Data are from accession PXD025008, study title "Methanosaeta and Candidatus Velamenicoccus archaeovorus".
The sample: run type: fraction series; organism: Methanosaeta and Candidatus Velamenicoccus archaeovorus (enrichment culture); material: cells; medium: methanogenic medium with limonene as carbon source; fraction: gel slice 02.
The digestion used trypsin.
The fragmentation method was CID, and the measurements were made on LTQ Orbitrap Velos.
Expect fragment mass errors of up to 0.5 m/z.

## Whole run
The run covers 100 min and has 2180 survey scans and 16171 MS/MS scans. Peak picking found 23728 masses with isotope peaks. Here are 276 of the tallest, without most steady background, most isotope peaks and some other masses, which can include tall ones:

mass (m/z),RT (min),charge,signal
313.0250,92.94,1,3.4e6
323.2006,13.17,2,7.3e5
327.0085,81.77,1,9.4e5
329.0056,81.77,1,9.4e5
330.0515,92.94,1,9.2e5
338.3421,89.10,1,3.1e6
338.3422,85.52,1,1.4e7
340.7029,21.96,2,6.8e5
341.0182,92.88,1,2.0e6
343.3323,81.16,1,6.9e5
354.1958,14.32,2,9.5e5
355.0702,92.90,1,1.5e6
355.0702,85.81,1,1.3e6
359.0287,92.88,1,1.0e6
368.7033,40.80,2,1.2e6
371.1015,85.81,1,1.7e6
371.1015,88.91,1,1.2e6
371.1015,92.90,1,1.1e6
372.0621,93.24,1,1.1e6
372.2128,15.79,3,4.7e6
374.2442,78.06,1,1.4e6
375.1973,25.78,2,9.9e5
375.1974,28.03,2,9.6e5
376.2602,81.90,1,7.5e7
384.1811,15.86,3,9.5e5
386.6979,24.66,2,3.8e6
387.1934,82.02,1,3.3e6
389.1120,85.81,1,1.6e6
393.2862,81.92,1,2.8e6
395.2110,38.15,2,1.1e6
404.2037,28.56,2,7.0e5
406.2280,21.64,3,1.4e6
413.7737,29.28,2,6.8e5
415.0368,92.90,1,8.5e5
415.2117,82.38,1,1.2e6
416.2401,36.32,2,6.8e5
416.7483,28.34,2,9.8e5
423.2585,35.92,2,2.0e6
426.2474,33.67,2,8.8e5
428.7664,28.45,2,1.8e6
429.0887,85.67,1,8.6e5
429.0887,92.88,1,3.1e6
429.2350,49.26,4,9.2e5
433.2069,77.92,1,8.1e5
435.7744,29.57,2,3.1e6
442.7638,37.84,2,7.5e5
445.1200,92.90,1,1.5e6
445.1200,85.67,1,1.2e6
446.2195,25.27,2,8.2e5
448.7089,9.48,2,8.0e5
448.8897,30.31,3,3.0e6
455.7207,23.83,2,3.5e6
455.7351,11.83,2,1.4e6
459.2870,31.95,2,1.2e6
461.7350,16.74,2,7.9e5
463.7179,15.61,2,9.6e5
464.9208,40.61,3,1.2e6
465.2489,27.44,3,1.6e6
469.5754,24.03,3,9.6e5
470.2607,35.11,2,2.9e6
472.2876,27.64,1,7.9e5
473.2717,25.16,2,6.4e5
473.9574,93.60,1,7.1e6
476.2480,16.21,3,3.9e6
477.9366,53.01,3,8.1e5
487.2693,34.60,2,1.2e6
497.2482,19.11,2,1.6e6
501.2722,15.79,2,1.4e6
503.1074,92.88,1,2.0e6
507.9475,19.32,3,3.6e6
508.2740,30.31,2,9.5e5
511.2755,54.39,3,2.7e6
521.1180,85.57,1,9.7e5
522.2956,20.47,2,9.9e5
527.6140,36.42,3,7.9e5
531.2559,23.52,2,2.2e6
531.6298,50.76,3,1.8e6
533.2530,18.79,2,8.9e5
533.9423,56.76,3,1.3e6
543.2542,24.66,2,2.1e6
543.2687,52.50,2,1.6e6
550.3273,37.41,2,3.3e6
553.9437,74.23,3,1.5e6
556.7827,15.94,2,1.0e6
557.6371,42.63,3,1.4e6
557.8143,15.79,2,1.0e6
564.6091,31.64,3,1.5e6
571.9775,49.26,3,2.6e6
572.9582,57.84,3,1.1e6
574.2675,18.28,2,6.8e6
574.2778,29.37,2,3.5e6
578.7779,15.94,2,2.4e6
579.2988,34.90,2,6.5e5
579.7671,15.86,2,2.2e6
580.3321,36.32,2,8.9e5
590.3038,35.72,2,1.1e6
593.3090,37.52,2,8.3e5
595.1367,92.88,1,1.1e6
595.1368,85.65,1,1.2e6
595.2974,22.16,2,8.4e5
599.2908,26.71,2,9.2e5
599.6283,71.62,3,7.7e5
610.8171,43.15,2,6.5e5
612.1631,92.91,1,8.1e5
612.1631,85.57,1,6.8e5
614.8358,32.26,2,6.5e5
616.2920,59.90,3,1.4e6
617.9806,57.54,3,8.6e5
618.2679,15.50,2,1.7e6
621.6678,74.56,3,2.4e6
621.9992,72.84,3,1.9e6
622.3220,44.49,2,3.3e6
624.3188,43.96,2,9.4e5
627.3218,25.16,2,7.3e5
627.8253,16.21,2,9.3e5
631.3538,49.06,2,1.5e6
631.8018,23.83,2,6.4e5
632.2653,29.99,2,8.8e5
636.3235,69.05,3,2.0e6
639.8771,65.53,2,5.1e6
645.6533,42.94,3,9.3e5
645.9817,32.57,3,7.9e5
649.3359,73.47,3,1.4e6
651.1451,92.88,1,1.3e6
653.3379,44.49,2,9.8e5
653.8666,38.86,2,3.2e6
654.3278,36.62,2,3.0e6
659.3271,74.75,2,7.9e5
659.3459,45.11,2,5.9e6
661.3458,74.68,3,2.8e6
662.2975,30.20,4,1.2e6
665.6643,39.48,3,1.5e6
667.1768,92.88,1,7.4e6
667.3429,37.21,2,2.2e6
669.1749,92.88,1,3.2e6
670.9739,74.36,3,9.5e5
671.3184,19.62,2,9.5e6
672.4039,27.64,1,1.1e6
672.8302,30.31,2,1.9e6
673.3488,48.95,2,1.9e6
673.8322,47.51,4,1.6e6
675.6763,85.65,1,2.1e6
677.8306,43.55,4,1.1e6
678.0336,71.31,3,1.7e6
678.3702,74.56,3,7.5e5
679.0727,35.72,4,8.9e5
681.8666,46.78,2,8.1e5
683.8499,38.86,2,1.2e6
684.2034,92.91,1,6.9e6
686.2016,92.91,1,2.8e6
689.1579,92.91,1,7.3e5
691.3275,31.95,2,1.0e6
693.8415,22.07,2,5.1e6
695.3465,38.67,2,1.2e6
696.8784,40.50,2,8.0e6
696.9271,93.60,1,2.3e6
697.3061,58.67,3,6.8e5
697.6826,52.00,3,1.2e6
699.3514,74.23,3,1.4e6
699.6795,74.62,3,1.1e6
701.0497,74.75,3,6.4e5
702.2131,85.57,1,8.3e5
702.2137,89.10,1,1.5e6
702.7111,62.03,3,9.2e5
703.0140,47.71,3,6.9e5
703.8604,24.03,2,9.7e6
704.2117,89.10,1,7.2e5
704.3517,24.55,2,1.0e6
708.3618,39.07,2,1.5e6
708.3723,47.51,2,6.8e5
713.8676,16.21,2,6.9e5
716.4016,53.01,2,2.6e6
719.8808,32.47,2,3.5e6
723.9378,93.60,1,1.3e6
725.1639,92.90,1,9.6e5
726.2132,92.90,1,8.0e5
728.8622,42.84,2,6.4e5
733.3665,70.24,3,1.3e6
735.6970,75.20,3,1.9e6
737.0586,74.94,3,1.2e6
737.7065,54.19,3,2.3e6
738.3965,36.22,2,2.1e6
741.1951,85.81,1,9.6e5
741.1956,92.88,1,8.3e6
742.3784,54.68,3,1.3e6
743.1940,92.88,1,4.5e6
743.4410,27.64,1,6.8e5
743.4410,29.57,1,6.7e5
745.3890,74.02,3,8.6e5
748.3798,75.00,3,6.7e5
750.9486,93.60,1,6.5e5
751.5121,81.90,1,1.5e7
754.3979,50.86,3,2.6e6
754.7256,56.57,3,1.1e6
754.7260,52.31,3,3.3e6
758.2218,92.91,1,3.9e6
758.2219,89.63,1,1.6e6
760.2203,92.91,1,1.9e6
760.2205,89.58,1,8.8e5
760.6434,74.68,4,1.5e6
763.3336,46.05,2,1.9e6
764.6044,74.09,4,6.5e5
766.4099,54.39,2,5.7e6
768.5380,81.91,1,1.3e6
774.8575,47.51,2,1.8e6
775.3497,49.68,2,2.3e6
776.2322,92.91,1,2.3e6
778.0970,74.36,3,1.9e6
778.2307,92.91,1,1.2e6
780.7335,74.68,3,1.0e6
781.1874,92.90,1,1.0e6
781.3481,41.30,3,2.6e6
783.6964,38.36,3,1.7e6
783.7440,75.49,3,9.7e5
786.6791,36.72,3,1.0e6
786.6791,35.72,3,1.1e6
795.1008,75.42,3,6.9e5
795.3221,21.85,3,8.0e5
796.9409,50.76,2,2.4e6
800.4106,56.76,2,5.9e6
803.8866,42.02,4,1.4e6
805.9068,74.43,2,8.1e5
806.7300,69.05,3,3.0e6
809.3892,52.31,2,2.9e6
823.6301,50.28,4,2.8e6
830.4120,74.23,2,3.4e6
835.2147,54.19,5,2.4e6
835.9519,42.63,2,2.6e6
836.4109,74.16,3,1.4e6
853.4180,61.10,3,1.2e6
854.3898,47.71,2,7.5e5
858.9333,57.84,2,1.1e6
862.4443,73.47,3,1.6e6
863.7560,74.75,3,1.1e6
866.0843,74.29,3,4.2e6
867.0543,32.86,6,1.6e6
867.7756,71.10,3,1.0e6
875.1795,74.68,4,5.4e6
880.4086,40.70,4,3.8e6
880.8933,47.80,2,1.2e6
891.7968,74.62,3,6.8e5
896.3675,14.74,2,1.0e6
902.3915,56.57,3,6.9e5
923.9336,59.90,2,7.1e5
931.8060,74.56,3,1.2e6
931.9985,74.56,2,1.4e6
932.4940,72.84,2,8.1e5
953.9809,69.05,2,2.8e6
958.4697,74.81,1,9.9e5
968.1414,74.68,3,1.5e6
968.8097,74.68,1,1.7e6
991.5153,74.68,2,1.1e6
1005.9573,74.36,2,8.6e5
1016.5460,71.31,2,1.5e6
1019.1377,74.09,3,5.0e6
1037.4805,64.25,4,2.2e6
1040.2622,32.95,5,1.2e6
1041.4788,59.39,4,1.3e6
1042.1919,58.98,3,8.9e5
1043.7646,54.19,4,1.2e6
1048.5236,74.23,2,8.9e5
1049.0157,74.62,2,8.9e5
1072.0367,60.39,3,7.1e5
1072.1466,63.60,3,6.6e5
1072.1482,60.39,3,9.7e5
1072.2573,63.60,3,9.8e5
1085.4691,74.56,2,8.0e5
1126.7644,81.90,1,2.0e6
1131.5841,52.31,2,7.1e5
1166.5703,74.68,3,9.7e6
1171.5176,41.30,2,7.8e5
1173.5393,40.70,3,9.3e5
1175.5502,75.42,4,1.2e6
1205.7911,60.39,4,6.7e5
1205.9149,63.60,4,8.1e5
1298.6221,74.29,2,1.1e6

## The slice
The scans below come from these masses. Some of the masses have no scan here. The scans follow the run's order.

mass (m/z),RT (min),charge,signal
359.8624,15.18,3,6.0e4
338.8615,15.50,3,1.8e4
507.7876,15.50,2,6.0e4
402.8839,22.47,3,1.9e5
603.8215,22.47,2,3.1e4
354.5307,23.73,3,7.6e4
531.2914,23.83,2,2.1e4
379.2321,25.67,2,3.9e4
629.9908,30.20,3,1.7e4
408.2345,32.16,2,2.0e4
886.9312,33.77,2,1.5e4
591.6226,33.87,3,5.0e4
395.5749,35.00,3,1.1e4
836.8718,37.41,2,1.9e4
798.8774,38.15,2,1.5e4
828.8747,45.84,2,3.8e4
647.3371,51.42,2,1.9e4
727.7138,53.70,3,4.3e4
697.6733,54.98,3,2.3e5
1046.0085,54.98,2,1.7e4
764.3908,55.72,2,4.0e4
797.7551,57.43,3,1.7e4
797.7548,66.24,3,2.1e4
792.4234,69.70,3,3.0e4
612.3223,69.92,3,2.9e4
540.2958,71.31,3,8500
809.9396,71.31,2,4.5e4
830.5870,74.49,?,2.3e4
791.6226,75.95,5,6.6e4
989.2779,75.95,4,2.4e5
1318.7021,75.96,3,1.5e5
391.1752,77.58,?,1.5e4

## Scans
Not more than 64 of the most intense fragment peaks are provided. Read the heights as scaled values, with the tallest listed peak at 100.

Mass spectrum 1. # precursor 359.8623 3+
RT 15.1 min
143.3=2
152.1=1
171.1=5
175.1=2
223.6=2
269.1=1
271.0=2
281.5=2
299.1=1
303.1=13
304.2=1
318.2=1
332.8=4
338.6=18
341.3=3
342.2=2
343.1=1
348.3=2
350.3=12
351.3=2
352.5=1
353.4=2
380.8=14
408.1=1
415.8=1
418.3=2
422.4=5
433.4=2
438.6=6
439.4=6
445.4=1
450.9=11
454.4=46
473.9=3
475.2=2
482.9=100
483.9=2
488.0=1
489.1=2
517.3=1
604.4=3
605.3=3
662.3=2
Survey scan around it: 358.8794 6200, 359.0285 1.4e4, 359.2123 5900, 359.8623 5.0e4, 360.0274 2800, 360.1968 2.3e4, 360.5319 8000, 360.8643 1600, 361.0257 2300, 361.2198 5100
Assignments:
418.3  y(3) +DKR
604.4  y(5) +SV
380.8  y(7) 2+ +GV
454.4  y(8) 2+ +M[+15.9949]
482.9  y(9) 2+ +G
171.1  b(2) +LG
303.1  y(2) or y(5) 2+
First choice: LGM[+15.9949]GVSVDKR - high, 99%

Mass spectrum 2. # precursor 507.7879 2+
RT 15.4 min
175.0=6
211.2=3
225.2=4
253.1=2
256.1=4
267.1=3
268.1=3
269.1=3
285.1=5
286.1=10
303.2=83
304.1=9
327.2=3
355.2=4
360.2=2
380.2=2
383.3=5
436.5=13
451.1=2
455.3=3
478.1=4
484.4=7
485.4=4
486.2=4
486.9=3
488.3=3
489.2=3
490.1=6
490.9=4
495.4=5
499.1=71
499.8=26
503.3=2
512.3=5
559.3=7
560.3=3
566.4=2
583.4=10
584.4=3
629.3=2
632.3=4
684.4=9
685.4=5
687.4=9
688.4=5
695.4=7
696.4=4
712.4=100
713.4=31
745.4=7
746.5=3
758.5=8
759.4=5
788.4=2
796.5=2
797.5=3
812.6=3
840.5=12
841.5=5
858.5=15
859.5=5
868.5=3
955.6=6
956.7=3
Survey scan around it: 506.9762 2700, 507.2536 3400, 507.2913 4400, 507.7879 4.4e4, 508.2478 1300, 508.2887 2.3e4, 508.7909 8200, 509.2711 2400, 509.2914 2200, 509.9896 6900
Assignments:
175.0  y(1) +R
303.2  y(2) +Q
503.3  y(4) +AE
632.3  y(5) +E
745.4  y(6) +L
858.5  y(7) +L
383.3  b(3) +RLL
512.3  b(4) +E
583.4  b(5) +A
712.4  b(6) +E
840.5  b(7) +Q
286.1  y(2)-NH3
253.1  b(2)-NH3
495.4  b(4)-NH3
566.4  b(5)-NH3
695.4  b(6)-NH3
355.2  a(3)
484.4  a(4)
684.4  a(6)
499.1  p-H2O 2+
584.4  b(5) isotope
696.4  b(6)-NH3 isotope
713.4  b(6) isotope
746.5  y(6) isotope
859.5  y(7) isotope
First choice: RLLEAEQR - high, 99%

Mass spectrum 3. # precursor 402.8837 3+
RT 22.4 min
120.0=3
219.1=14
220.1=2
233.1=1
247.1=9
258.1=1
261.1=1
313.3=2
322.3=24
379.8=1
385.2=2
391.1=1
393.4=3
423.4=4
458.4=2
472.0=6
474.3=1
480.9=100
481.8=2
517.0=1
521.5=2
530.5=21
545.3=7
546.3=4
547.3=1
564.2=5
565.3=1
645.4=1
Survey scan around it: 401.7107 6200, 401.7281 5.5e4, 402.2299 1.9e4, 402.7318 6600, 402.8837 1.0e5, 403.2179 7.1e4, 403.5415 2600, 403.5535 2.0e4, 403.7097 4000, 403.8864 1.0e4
Assignments:
322.3  y(6) 2+
423.4  y(8) 2+ +SD
480.9  y(9) 2+ +D
530.5  y(10) 2+ +V
247.1  b(2) +FV
564.2  b(5) +DSD
472.0  y(9)-H2O 2+
219.1  a(2)
565.3  b(5) isotope
First choice: FVDSDGKTPLK - high, 99%

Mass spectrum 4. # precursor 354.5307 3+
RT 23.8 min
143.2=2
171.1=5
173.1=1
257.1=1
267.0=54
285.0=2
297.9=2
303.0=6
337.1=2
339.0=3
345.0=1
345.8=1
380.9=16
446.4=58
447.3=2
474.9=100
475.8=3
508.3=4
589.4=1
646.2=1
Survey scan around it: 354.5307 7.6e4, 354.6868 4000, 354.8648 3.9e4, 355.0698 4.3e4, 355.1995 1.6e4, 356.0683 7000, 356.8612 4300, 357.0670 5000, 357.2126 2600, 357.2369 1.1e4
Compared with scan 1, the neutral mass is about 15.99 Da lighter. Shared peaks include scan 1's b(2) and y(7) 2+. Moved by the same mass, divided by the ion's charge: that scan's y(8) 2+ to 446.4, y(9) 2+ to 474.9.
Assignments:
380.9  y(7) 2+
446.4  y(8) 2+ +M
297.9  y(8) 3+
474.9  y(9) 2+ +G
171.1  b(2) +LG
First choice: LGMGVSVDKR - fairly high, 90%

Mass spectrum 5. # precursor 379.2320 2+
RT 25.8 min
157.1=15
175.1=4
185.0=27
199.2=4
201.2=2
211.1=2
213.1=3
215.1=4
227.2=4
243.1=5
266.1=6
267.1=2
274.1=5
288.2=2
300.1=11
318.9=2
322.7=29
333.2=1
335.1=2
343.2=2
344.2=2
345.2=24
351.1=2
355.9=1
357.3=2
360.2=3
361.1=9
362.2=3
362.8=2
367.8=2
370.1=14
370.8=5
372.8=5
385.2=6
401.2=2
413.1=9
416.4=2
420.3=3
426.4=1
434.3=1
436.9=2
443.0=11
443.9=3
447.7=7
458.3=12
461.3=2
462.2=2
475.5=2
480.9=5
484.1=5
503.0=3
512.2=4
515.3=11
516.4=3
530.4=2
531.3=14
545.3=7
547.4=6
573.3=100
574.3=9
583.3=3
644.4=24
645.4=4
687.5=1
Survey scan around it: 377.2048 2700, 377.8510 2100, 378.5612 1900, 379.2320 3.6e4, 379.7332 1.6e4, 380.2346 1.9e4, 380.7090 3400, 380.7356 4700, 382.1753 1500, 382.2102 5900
Assignments:
175.1  y(1) +R
274.1  y(2) +V
345.2  y(3) +A
458.3  y(4) +I
573.3  y(5) +D
644.4  y(6) +A
322.7  y(6) 2+
185.0  b(2) +LA
300.1  b(3) +D
413.1  b(4) +I
583.3  b(6) +AV
385.2  a(4)
157.1  y(1)-H2O or a(2)
370.1  p-H2O 2+
574.3  y(5) isotope
645.4  y(6) isotope
First choice: LADIAVR - fairly high, 95%

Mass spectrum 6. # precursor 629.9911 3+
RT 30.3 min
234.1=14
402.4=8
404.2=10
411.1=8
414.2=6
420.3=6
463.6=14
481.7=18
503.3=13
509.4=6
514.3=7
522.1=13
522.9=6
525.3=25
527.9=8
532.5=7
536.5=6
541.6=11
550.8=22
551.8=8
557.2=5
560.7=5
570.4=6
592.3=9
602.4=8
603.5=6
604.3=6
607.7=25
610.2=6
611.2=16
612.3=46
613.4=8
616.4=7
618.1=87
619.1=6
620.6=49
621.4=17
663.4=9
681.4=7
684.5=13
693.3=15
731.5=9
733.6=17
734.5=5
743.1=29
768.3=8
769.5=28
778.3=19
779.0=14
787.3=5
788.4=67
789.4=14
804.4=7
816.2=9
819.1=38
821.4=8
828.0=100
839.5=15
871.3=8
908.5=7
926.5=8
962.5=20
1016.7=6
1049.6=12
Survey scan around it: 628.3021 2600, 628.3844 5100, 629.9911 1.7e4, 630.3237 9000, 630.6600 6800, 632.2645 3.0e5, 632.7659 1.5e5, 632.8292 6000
Assignments:
234.1  y(2) +SK
404.2  y(4) +AV
503.3  y(5) +V
616.4  y(6) +I
731.5  y(7) +D
788.4  y(8) +G
962.5  y(9) +C[+71.0371]
481.7  y(9) 2+
1049.6  y(10) +S
525.3  y(10) 2+
560.7  y(11) 2+ +A
816.2  y(16) 2+
414.2  b(3) +EQR
610.2  b(5) +PV
681.4  b(6) +A
768.3  b(7) +S
839.5  b(8) +A
420.3  b(8) 2+
926.5  b(9) +S
463.6  b(9) 2+
550.8  b(10) 2+ +C[+71.0371]
693.3  b(13) 2+ +GDI
743.1  b(14) 2+ +V
778.3  b(15) 2+ +A
828.0  b(16) 2+ +V
592.3  b(5)-H2O
663.4  b(6)-H2O
821.4  b(8)-H2O
908.5  b(9)-H2O
684.5  b(13)-H2O 2+
769.5  b(15)-H2O 2+
819.1  b(16)-H2O 2+
789.4  y(8) isotope
First choice: EQRPVASASC[+71.0371]GDIVAVSK - high, 99%

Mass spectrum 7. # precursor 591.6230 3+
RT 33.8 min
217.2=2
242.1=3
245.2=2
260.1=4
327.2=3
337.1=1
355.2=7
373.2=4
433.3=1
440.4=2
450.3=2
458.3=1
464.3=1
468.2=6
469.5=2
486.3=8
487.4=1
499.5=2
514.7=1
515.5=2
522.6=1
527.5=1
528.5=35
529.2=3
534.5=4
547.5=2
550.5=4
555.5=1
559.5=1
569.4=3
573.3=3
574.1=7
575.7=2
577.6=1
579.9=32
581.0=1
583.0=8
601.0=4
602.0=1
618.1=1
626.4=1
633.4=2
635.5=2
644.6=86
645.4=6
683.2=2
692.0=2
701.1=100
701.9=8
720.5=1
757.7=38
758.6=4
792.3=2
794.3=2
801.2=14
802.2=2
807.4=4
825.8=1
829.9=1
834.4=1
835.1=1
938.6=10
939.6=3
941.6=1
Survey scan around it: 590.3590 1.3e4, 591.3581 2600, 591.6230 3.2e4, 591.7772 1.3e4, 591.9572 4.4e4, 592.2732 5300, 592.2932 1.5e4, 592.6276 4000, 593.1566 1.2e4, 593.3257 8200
Assignments:
569.4  y(5)
550.5  y(10) 2+
601.0  y(11) 2+ +T
644.6  y(12) 2+ +S
701.1  y(13) 2+ +I
757.7  y(14) 2+ +L
801.2  y(15) 2+ +S
260.1  b(3) +DGS
486.3  b(5) +LI
573.3  b(6) +S
528.5  y(15)-H2O 3+
242.1  b(3)-H2O
355.2  b(4)-H2O
468.2  b(5)-H2O
487.4  b(5) isotope
First choice: DGSLISTATTEKDGSYK - high, 99%

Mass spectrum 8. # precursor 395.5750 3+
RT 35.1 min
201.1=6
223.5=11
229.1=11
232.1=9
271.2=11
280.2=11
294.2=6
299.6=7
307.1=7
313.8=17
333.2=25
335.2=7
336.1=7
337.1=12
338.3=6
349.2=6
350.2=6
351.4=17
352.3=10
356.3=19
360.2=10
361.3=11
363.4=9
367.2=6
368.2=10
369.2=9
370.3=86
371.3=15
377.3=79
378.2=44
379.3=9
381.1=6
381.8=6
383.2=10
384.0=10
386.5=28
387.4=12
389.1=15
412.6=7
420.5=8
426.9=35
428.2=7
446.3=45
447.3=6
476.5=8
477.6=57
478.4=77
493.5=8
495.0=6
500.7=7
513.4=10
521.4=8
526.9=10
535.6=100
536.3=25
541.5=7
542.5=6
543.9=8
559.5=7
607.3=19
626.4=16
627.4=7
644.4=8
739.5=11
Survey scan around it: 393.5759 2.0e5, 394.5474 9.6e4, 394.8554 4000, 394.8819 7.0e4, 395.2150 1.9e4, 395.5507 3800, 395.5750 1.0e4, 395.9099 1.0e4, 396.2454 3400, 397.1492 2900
Assignments:
232.1  y(2) +GR
333.2  y(3) +T
446.3  y(4) +L
559.5  y(5) +L
280.2  y(5) 2+
337.1  y(6) 2+ +L
513.4  b(4)
626.4  b(5) +L
313.8  b(5) 2+
739.5  b(6) +L
426.9  b(7) 2+ +L
477.6  b(8) 2+ +T
428.2  y(4)-H2O
361.3  b(6)-H2O 2+
370.3  b(6) 2+ or a(3)
447.3  y(4) isotope
627.4  b(5) isotope
First choice: LRQDLLLTGR - high, 99%

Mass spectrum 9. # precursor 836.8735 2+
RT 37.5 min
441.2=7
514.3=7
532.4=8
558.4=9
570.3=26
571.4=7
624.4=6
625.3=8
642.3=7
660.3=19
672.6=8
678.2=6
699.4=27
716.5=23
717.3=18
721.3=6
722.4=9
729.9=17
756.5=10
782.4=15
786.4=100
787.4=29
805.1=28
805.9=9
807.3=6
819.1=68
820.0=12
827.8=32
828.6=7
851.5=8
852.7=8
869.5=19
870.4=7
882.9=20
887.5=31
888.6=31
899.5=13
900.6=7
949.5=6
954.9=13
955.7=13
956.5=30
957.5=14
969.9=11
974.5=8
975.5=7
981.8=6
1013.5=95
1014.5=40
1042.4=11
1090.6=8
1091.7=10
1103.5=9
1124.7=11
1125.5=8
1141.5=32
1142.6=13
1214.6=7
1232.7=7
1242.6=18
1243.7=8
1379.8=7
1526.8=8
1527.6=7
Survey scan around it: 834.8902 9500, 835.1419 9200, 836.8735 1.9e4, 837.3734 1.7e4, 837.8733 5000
Assignments:
441.2  y(3) +FM[+15.9949]K
570.3  y(4) +E
699.4  y(5) +E
786.4  y(6) +S
899.5  y(7) +I
956.5  y(8) +G
1013.5  y(9) +G
1141.5  y(10) +Q
1242.6  y(11) +T
729.9  y(13) 2+ +DT
532.4  b(5)
660.3  b(6) +Q
887.5  b(9) +GGI
974.5  b(10) +S
1103.5  b(11) +E
1232.7  b(12) +E
1379.8  b(13) +F
1526.8  b(14) +M[+15.9949]
514.3  b(5)-H2O
642.3  b(6)-H2O
1214.6  b(12)-H2O
827.8  p-H2O 2+
787.4  y(6) isotope
900.6  y(7) isotope
957.5  y(8) isotope
1014.5  y(9) isotope
1142.6  y(10) isotope
1243.7  y(11) isotope
1527.6  b(14) isotope
First choice: VDDTTQGGISEEFM[+15.9949]K - high, 99%

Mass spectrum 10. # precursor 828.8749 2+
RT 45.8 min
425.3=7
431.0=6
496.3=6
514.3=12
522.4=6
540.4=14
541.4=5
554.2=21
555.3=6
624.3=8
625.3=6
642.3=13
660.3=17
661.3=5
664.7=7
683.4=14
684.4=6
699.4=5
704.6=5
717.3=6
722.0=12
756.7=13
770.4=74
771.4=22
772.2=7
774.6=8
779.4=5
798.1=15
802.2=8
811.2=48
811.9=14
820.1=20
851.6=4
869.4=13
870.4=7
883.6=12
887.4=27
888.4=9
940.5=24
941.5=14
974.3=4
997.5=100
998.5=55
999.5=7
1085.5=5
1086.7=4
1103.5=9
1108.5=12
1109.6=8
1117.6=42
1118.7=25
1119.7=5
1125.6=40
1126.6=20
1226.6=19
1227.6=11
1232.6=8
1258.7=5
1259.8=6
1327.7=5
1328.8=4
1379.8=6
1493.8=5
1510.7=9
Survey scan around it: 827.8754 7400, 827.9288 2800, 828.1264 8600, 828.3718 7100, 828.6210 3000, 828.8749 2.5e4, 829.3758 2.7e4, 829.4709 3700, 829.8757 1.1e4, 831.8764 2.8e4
Against scan 9, the neutral mass is about 16.00 Da lighter. The peaks in common include that scan's b(6), b(9), b(11), b(12) and b(13). Moved by the same mass: that scan's b(14) to 1510.7, y(3) to 425.3, y(4) to 554.2, y(5) to 683.4, y(6) to 770.4.
Assignments:
425.3  y(3) +FMK
554.2  y(4) +E
683.4  y(5) +E
770.4  y(6) +S
883.6  y(7) +I
940.5  y(8) +G
997.5  y(9) +G
1125.6  y(10) +Q
1226.6  y(11) +T
1327.7  y(12) +T
722.0  y(13) 2+ +D
779.4  y(14) 2+ +D
660.3  b(6)
717.3  b(7) +G
887.4  b(9) +GI
1103.5  b(11) +SE
1232.6  b(12) +E
1379.8  b(13) +F
1510.7  b(14) +M
1108.5  y(10)-NH3
514.3  b(5)-H2O
642.3  b(6)-H2O
699.4  b(7)-H2O
869.4  b(9)-H2O
1085.5  b(11)-H2O
1493.8  b(14)-NH3
820.1  p-H2O 2+
555.3  y(4) isotope
661.3  b(6) isotope
684.4  y(5) isotope
771.4  y(6) isotope
888.4  b(9) isotope
941.5  y(8) isotope
998.5  y(9) isotope
1109.6  y(10)-NH3 isotope
1126.6  y(10) isotope
1227.6  y(11) isotope
1328.8  y(12) isotope
First choice: VDDTTQGGISEEFMK - high, 99%

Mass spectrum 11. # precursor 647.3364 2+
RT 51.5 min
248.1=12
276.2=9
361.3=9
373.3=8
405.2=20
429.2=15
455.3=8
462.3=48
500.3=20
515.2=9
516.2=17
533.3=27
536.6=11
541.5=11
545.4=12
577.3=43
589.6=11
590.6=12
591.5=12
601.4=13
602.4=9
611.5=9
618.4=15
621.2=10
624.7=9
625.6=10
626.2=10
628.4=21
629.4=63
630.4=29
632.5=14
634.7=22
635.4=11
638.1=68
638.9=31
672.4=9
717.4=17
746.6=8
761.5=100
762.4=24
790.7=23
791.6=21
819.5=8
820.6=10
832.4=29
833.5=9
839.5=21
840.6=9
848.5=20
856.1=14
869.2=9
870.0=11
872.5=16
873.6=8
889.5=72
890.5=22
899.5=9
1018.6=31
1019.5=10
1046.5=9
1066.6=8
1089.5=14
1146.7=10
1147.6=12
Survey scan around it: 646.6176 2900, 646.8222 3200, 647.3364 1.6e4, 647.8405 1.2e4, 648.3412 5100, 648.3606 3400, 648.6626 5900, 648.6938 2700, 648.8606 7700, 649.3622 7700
Assignments:
361.3  y(3) +LTK
462.3  y(4) +T
577.3  y(5) +D
761.5  y(7) +IA
889.5  y(8) +Q
1018.6  y(9) +E
1089.5  y(10) +A
545.4  y(10) 2+
1146.7  y(11) +G
276.2  b(3) +FGA
405.2  b(4) +E
533.3  b(5) +Q
717.4  b(7) +IA
832.4  b(8) +D
1046.5  b(10) +TL
1147.6  b(11) +T
872.5  y(8)-NH3
515.2  b(5)-H2O
516.2  b(5)-NH3
628.4  b(6)-H2O
618.4  a(6)
248.1  a(3) or y(2)
638.1  p-H2O 2+
762.4  y(7) isotope
833.5  b(8) isotope
873.6  y(8)-NH3 isotope
890.5  y(8) isotope
1019.5  y(9) isotope
First choice: FGAEQIADTLTK - high, 99%

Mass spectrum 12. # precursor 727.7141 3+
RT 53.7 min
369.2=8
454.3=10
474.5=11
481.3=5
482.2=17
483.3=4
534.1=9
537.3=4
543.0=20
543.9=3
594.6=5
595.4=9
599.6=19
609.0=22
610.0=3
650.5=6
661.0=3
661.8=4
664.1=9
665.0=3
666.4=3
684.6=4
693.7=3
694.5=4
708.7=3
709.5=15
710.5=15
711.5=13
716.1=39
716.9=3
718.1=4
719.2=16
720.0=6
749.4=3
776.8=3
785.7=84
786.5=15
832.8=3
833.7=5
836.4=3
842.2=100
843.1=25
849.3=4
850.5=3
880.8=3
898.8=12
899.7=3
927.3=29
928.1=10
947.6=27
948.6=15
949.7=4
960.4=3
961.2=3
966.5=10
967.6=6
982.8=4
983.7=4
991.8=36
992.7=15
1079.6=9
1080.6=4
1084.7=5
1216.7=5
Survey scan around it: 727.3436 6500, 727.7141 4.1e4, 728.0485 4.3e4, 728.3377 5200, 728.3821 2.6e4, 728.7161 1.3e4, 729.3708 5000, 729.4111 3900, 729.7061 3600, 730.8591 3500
Assignments:
537.3  y(5)
650.5  y(6) +I
749.4  y(7) +V
947.6  y(9) +PT
474.5  y(9) 2+
1084.7  y(10) +H
543.0  y(10) 2+
664.1  y(12) 2+ +EI
785.7  y(14) 2+ +DQ
842.2  y(15) 2+ +L
898.8  y(16) 2+ +L
927.3  y(17) 2+ +G
991.8  y(18) 2+ +E
666.4  b(12) 2+
369.2  b(4)-NH3
482.2  b(5)-NH3
595.4  b(6)-NH3
710.5  b(7)-NH3
966.5  b(9)-H2O
1079.6  b(10)-H2O
609.0  b(11)-H2O 2+
599.6  y(11) 2+ or y(16) 3+
483.3  b(5)-NH3 isotope
948.6  y(9) isotope
967.6  b(9)-H2O isotope
1080.6  b(10)-H2O isotope
First choice: QAEGLLDQEIHPTVIAAGYR - high, 99%

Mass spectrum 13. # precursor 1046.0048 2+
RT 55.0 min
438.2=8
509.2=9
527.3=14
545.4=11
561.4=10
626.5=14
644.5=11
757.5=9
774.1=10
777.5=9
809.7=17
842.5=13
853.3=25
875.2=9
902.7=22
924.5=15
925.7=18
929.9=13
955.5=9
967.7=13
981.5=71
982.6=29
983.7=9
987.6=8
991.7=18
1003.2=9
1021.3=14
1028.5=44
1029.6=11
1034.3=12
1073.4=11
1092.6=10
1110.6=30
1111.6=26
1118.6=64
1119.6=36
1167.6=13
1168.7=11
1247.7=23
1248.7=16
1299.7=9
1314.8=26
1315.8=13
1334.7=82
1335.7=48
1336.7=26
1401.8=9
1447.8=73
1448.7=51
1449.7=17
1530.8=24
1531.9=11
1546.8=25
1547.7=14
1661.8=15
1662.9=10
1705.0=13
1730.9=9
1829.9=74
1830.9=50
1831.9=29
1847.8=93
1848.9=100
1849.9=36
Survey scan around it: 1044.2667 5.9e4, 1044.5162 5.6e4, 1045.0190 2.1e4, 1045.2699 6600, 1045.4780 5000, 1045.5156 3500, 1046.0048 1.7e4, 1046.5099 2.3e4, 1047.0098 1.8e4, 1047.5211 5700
Assignments:
561.4  y(5)
777.5  y(7) +SE
924.5  y(8) +F
981.5  y(9) +G
1118.6  y(10) +H
1247.7  y(11) +E
1334.7  y(12) +S
1447.8  y(13) +L
1546.8  y(14) +V
774.1  y(14) 2+
809.7  y(15) 2+ +A
1705.0  y(16) +S
902.7  y(17) 2+ +V
545.4  b(6)
644.5  b(7) +V
757.5  b(8) +L
1110.6  b(11) +SEH
1167.6  b(12) +G
1314.8  b(13) +F
1401.8  b(14) +S
1530.8  b(15) +E
1661.8  b(16) +M
875.2  b(17) 2+ +S
1847.8  b(18) +V
527.3  b(6)-H2O
626.5  b(7)-H2O
955.5  b(10)-H2O
1092.6  b(11)-H2O
1730.9  b(17)-H2O
1829.9  b(18)-H2O
982.6  y(9) isotope
1111.6  b(11) isotope
1119.6  y(10) isotope
1168.7  b(12) isotope
1248.7  y(11) isotope
1315.8  b(13) isotope
1335.7  y(12) isotope
1448.7  y(13) isotope
1531.9  b(15) isotope
1547.7  y(14) isotope
1662.9  b(16) isotope
1830.9  b(18)-H2O isotope
1848.9  b(18) isotope
First choice: ASEVSAVLSEHGFSEMSVPK - high, 99%

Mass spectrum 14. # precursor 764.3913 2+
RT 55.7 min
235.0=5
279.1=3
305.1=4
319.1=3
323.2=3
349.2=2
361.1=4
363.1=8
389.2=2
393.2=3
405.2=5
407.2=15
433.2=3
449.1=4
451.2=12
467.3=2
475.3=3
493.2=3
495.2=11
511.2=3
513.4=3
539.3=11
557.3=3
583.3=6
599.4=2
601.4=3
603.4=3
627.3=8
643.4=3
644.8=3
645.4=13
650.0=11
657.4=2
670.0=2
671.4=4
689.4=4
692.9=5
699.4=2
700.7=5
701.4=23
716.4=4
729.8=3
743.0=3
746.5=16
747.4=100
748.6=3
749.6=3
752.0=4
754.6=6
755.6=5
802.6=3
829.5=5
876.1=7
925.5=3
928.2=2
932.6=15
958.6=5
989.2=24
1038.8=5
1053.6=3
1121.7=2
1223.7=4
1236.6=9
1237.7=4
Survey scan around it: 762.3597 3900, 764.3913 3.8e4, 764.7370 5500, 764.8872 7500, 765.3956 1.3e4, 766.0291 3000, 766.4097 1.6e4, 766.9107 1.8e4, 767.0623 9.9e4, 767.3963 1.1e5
Assignments:
305.1  y(3) +SAK
475.3  y(5) +GL
603.4  y(6) +Q
716.4  y(7) +L
829.5  y(8) +L
958.6  y(9) +E
1121.7  y(10) +Y
1236.6  y(11) +D
407.2  b(3) +YQD
925.5  b(7)
1053.6  b(8) +Q
1223.7  b(10) +GL
389.2  b(3)-H2O
671.4  a(5)
1237.7  y(11) isotope
First choice: YQDYELLQGLSAK - fairly high, 90%

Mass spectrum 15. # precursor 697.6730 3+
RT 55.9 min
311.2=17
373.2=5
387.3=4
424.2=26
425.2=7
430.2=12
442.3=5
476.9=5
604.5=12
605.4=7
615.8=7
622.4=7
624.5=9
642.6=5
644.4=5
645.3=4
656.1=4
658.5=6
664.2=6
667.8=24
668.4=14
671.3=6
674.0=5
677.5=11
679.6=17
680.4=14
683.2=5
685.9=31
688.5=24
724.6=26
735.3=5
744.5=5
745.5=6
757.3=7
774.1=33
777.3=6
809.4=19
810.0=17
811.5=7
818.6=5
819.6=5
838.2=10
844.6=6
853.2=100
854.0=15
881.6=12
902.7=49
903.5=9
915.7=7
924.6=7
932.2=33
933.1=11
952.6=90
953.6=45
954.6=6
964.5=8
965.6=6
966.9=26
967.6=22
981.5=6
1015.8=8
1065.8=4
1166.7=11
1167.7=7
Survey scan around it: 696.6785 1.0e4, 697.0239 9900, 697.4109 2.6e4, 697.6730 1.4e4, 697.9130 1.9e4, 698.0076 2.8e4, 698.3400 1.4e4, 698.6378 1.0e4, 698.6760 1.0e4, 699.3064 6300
The same neutral mass as scan 13, in a different charge state. Recurring here: scan 13's b(7), b(8), y(7), y(9), y(14) 2+, y(15) 2+ and y(17) 2+.
Assignments:
430.2  y(4)
777.3  y(7) +SEM
981.5  y(9) +GF
624.5  y(11) 2+ +EH
667.8  y(12) 2+ +S
724.6  y(13) 2+ +L
774.1  y(14) 2+ +V
809.4  y(15) 2+ +A
853.2  y(16) 2+ +S
902.7  y(17) 2+ +V
966.9  y(18) 2+ +E
387.3  b(4)
644.4  b(7) +SAV
757.3  b(8) +L
First choice: ASEVSAVLSEHGFSEMSVPK - high, 99%

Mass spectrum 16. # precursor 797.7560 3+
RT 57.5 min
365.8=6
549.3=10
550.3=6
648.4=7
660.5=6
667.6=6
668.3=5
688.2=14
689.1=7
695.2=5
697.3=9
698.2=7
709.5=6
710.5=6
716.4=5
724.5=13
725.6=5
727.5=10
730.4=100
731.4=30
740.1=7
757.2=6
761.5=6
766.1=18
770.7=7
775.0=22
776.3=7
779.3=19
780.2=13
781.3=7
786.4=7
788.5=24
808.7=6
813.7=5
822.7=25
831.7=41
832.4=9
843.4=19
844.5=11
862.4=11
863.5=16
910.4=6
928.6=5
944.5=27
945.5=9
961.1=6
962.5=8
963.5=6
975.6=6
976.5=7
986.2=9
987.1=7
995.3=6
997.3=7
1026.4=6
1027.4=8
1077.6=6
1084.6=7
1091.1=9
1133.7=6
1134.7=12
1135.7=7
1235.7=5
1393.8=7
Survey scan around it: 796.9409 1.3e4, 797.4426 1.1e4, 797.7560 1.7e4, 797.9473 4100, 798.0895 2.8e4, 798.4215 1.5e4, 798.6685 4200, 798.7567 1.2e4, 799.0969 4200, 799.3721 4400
Assignments:
730.4  y(7)
843.4  y(8) +L
944.5  y(9) +T
724.5  b(13) 2+
775.0  b(14) 2+ +T
831.7  b(15) 2+ +L
986.2  b(18)-H2O 2+
766.1  b(14)-H2O 2+ or y(14)-NH3 2+
822.7  b(15)-H2O 2+ or y(15)-NH3 2+
945.5  y(9) isotope
First choice: KIMVTSALEVM[+15.9949]DLTLPETANAK - fairly high, 90%

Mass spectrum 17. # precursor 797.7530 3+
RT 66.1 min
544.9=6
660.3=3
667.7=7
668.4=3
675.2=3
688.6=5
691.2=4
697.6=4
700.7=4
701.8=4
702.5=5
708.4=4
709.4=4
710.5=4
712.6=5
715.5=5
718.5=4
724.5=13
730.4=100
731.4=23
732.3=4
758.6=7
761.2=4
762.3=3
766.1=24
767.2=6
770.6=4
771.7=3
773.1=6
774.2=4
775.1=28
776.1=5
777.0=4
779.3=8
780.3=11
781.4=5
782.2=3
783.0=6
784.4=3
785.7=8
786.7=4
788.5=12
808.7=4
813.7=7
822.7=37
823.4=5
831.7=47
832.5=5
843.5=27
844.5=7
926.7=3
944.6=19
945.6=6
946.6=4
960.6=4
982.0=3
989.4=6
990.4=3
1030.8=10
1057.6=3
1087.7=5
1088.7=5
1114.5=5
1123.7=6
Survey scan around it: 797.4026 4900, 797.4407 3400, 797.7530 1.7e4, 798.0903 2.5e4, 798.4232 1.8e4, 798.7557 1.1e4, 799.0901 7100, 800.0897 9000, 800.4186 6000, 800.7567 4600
Same precursor as scan 16, but 9 min later. The peaks in common include scan 16's b(13) 2+, b(14) 2+, b(15) 2+, y(7) and y(8).
Assignments:
730.4  y(7)
843.5  y(8) +L
1057.6  y(10) +LT
724.5  b(13) 2+
775.1  b(14) 2+ +T
831.7  b(15) 2+ +L
1030.8  b(19) 2+
822.7  b(15)-H2O 2+
766.1  b(14)-H2O 2+ or y(14)-NH3 2+
944.6  y(9) or b(17) 2+
First choice: KIMVTSALEVM[+15.9949]DLTLPETANAK - low, 50%; or KIM[+15.9949]VTSALEVMDLTLPETANAK - very low, 35%

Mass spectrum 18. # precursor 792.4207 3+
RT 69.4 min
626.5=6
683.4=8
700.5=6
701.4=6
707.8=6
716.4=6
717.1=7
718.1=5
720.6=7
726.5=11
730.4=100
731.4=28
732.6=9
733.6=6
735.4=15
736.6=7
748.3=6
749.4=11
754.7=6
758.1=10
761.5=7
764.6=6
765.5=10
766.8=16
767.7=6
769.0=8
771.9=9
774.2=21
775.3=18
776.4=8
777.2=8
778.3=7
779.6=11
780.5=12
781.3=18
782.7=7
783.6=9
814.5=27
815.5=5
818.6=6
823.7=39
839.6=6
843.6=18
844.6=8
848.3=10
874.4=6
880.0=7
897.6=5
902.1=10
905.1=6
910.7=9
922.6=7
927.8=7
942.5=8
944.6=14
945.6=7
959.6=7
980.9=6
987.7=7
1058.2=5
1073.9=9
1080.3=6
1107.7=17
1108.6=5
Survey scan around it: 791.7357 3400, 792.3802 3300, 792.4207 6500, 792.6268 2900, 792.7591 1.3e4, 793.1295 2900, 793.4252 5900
Against scan 16, this peptide measures about 16.01 Da lighter. The peaks in common include scan 16's y(7), y(8) and y(9). Moved by the same mass, divided by the ion's charge: scan 16's b(15) 2+ to 823.7.
Assignments:
730.4  y(7)
843.6  y(8) +L
944.6  y(9) +T
902.1  y(17) 2+
823.7  b(15) 2+
766.8  b(14) 2+ or y(14) 2+
945.6  y(9) isotope
First choice: KIMVTSALEVMDLTLPETANAK - fairly high, 90%

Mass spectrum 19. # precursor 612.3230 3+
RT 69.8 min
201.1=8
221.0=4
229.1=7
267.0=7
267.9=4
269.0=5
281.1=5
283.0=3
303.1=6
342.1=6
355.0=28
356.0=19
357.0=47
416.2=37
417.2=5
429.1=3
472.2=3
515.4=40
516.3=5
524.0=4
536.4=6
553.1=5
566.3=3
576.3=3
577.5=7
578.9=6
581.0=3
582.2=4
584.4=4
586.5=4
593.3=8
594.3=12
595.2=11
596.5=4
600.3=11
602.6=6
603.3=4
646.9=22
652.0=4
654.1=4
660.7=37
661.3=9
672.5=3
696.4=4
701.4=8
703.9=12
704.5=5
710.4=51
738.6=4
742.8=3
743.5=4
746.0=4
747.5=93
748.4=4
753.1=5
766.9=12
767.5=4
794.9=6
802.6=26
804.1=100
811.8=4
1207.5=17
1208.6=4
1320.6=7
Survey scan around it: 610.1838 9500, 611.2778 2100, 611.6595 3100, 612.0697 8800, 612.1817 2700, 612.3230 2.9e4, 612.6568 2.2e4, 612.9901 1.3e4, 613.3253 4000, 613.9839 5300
Assignments:
303.1  y(3) +AGR
416.2  y(4) +I
515.4  y(5) +V
743.5  y(7) +DI
703.9  y(13) 2+
747.5  y(14) 2+ +S
804.1  y(15) 2+ +L
229.1  b(2) +DL
342.1  b(3) +L
429.1  b(4) +S
1207.5  b(11)
1320.6  b(12) +I
661.3  b(12) 2+
710.4  b(13) 2+ +V
766.9  b(14) 2+ +I
802.6  b(15) 2+ +A
794.9  y(15)-H2O 2+
201.1  a(2)
417.2  y(4) isotope
1208.6  b(11) isotope
First choice: DLLSSFEDGKDIVIAGR - high, 99%

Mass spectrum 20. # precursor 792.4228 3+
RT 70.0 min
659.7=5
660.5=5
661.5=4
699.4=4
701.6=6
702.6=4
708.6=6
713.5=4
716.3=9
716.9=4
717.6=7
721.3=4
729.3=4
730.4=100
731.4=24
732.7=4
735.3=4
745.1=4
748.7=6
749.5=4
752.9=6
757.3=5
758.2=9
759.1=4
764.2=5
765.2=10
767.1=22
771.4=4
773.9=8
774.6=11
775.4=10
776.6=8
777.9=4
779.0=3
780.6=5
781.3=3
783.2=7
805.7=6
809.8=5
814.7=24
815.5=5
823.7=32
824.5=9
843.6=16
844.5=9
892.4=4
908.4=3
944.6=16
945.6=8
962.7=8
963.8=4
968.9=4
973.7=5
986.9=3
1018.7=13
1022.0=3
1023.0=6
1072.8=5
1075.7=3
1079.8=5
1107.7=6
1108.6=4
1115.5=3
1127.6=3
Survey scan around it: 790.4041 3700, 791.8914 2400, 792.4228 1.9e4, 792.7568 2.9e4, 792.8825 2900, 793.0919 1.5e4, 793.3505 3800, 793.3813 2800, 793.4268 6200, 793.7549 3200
Same precursor as scan 18. Shared peaks include that scan's b(15) 2+, y(7), y(8) and y(9).
Assignments:
730.4  y(7)
843.6  y(8) +L
944.6  y(9) +T
660.5  b(6)
973.7  b(9) +ALE
716.3  b(13) 2+
767.1  b(14) 2+ +T
823.7  b(15) 2+ +L
814.7  b(15)-H2O 2+ or y(15)-NH3 2+
945.6  y(9) isotope
First choice: KIMVTSALEVMDLTLPETANAK - high, 99%

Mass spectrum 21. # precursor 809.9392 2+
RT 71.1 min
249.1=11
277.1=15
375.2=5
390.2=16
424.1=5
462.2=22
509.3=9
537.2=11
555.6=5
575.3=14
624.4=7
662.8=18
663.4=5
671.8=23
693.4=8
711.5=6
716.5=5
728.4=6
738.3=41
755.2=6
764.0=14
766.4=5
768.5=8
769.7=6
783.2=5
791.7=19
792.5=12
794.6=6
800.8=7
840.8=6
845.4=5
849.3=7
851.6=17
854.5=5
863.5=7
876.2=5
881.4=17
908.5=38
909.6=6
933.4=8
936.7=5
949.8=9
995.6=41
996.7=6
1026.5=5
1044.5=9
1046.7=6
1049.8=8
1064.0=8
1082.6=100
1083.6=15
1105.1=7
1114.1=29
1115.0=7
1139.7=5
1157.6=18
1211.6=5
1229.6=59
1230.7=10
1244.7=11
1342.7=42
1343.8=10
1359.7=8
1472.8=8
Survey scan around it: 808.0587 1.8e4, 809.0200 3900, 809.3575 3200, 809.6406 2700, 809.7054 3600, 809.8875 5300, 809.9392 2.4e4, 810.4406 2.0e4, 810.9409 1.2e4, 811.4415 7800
Assignments:
375.2  y(3) +DIK
462.2  y(4) +S
575.3  y(5) +I
738.3  y(6) +Y
851.6  y(7) +I
908.5  y(8) +G
995.6  y(9) +S
1082.6  y(10) +S
1229.6  y(11) +F
1342.7  y(12) +L
671.8  y(12) 2+
728.4  y(13) 2+ +L
277.1  b(2) +YL
390.2  b(3) +L
537.2  b(4) +F
624.4  b(5) +S
711.5  b(6) +S
881.4  b(8) +GI
1044.5  b(9) +Y
1157.6  b(10) +I
1244.7  b(11) +S
1359.7  b(12) +D
1472.8  b(13) +I
1211.6  y(11)-H2O
662.8  y(12)-H2O 2+
693.4  b(6)-H2O
863.5  b(8)-H2O
1026.5  b(9)-H2O
1139.7  b(10)-H2O
249.1  a(2)
509.3  a(4)
909.6  y(8) isotope
996.7  y(9) isotope
1083.6  y(10) isotope
1230.7  y(11) isotope
1343.8  y(12) isotope
First choice: YLLFSSGIYISDIK - high, 99%

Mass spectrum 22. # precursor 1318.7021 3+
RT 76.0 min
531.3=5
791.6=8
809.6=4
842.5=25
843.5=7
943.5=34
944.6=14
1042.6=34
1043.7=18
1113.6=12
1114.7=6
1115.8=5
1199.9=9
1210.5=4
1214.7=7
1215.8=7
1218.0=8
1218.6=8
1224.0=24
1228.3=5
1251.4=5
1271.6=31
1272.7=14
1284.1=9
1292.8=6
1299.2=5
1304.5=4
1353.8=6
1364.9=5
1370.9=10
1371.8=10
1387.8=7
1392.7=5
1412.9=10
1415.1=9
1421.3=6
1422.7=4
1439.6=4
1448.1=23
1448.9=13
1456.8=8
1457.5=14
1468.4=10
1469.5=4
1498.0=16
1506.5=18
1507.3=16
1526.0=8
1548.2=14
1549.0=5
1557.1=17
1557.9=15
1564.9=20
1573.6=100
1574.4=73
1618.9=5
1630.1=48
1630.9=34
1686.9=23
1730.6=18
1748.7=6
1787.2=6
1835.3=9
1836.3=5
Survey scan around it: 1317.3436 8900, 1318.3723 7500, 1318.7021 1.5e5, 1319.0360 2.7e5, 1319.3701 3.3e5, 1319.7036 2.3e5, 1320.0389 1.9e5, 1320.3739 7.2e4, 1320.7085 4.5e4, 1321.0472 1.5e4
Assignments:
531.3  y(5)
842.5  y(8) +PVD
943.5  y(9) +T
1042.6  y(10) +V
1113.6  y(11) +A
1214.7  y(12) +T
1271.6  y(13) +G
1618.9  y(16) +TFV
1468.4  y(28) 2+
1573.6  y(30) 2+ +PL
1630.1  y(31) 2+ +L
1835.3  y(35) 2+
1224.0  y(35) 3+
809.6  b(8)
1292.8  b(24) 2+
1421.3  b(27) 2+ +VGT
1456.8  b(28) 2+ +A
1506.5  b(29) 2+ +V
1557.1  b(30) 2+ +T
791.6  b(8)-H2O
1370.9  b(26) 2+ or y(14)
843.5  y(8) isotope
944.6  y(9) isotope
1043.7  y(10) isotope
1114.7  y(11) isotope
1272.7  y(13) isotope
First choice: ALTPLSILPLPLEAYHGYDSLATFVGTAVTPVDADVAR - fairly high, 90%

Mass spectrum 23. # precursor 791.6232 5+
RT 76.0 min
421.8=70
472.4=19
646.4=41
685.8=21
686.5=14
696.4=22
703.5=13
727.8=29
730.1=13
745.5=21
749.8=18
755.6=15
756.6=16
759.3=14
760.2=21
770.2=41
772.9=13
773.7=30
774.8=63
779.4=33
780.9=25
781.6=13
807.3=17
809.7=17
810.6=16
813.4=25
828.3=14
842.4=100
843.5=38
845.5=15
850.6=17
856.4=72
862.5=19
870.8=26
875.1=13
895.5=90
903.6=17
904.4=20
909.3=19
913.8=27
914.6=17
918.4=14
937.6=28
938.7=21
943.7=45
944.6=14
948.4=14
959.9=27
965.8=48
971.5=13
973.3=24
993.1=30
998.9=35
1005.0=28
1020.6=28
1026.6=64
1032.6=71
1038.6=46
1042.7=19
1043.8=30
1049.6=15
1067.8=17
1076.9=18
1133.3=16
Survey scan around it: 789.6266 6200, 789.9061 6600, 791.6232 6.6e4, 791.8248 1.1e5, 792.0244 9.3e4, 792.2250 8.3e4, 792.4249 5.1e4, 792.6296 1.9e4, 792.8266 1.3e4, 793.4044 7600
Same neutral mass as scan 22, at another charge and at about the same time. Recurring here: scan 22's b(8), y(8), y(9) and y(10).
Assignments:
646.4  y(6)
745.5  y(7) +V
842.4  y(8) +P
421.8  y(8) 2+
943.7  y(9) +T
472.4  y(9) 2+
1042.7  y(10) +V
696.4  b(7)
809.7  b(8) +L
1076.9  b(20) 2+
1133.3  b(21) 2+ +L
1067.8  b(20)-H2O 2+
843.5  y(8) isotope
944.6  y(9) isotope
First choice: ALTPLSILPLPLEAYHGYDSLATFVGTAVTPVDADVAR - fairly high, 90%

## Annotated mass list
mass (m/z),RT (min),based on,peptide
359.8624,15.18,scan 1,LGM[+15.9949]GVSVDKR
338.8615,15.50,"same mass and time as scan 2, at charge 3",RLLEAEQR
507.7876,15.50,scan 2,RLLEAEQR
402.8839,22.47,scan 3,FVDSDGKTPLK
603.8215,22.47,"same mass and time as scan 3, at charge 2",FVDSDGKTPLK
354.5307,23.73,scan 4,LGMGVSVDKR
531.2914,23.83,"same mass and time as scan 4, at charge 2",LGMGVSVDKR
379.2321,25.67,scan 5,LADIAVR
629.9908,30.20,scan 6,EQRPVASASC[+71.0371]GDIVAVSK
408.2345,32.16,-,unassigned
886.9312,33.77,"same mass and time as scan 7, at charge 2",DGSLISTATTEKDGSYK
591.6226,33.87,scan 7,DGSLISTATTEKDGSYK
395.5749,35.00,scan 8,LRQDLLLTGR
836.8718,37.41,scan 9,VDDTTQGGISEEFM[+15.9949]K
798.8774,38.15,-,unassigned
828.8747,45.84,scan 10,VDDTTQGGISEEFMK
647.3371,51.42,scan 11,FGAEQIADTLTK
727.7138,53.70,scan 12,QAEGLLDQEIHPTVIAAGYR
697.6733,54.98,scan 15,ASEVSAVLSEHGFSEMSVPK
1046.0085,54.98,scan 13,ASEVSAVLSEHGFSEMSVPK
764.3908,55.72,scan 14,YQDYELLQGLSAK
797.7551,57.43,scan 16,KIMVTSALEVM[+15.9949]DLTLPETANAK
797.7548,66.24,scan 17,KIMVTSALEVM[+15.9949]DLTLPETANAK (site uncertain)
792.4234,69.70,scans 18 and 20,KIMVTSALEVMDLTLPETANAK
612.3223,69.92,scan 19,DLLSSFEDGKDIVIAGR
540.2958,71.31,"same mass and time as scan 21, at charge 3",YLLFSSGIYISDIK
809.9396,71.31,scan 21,YLLFSSGIYISDIK
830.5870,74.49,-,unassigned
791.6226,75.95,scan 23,ALTPLSILPLPLEAYHGYDSLATFVGTAVTPVDADVAR
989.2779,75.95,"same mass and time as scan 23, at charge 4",ALTPLSILPLPLEAYHGYDSLATFVGTAVTPVDADVAR
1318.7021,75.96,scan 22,ALTPLSILPLPLEAYHGYDSLATFVGTAVTPVDADVAR
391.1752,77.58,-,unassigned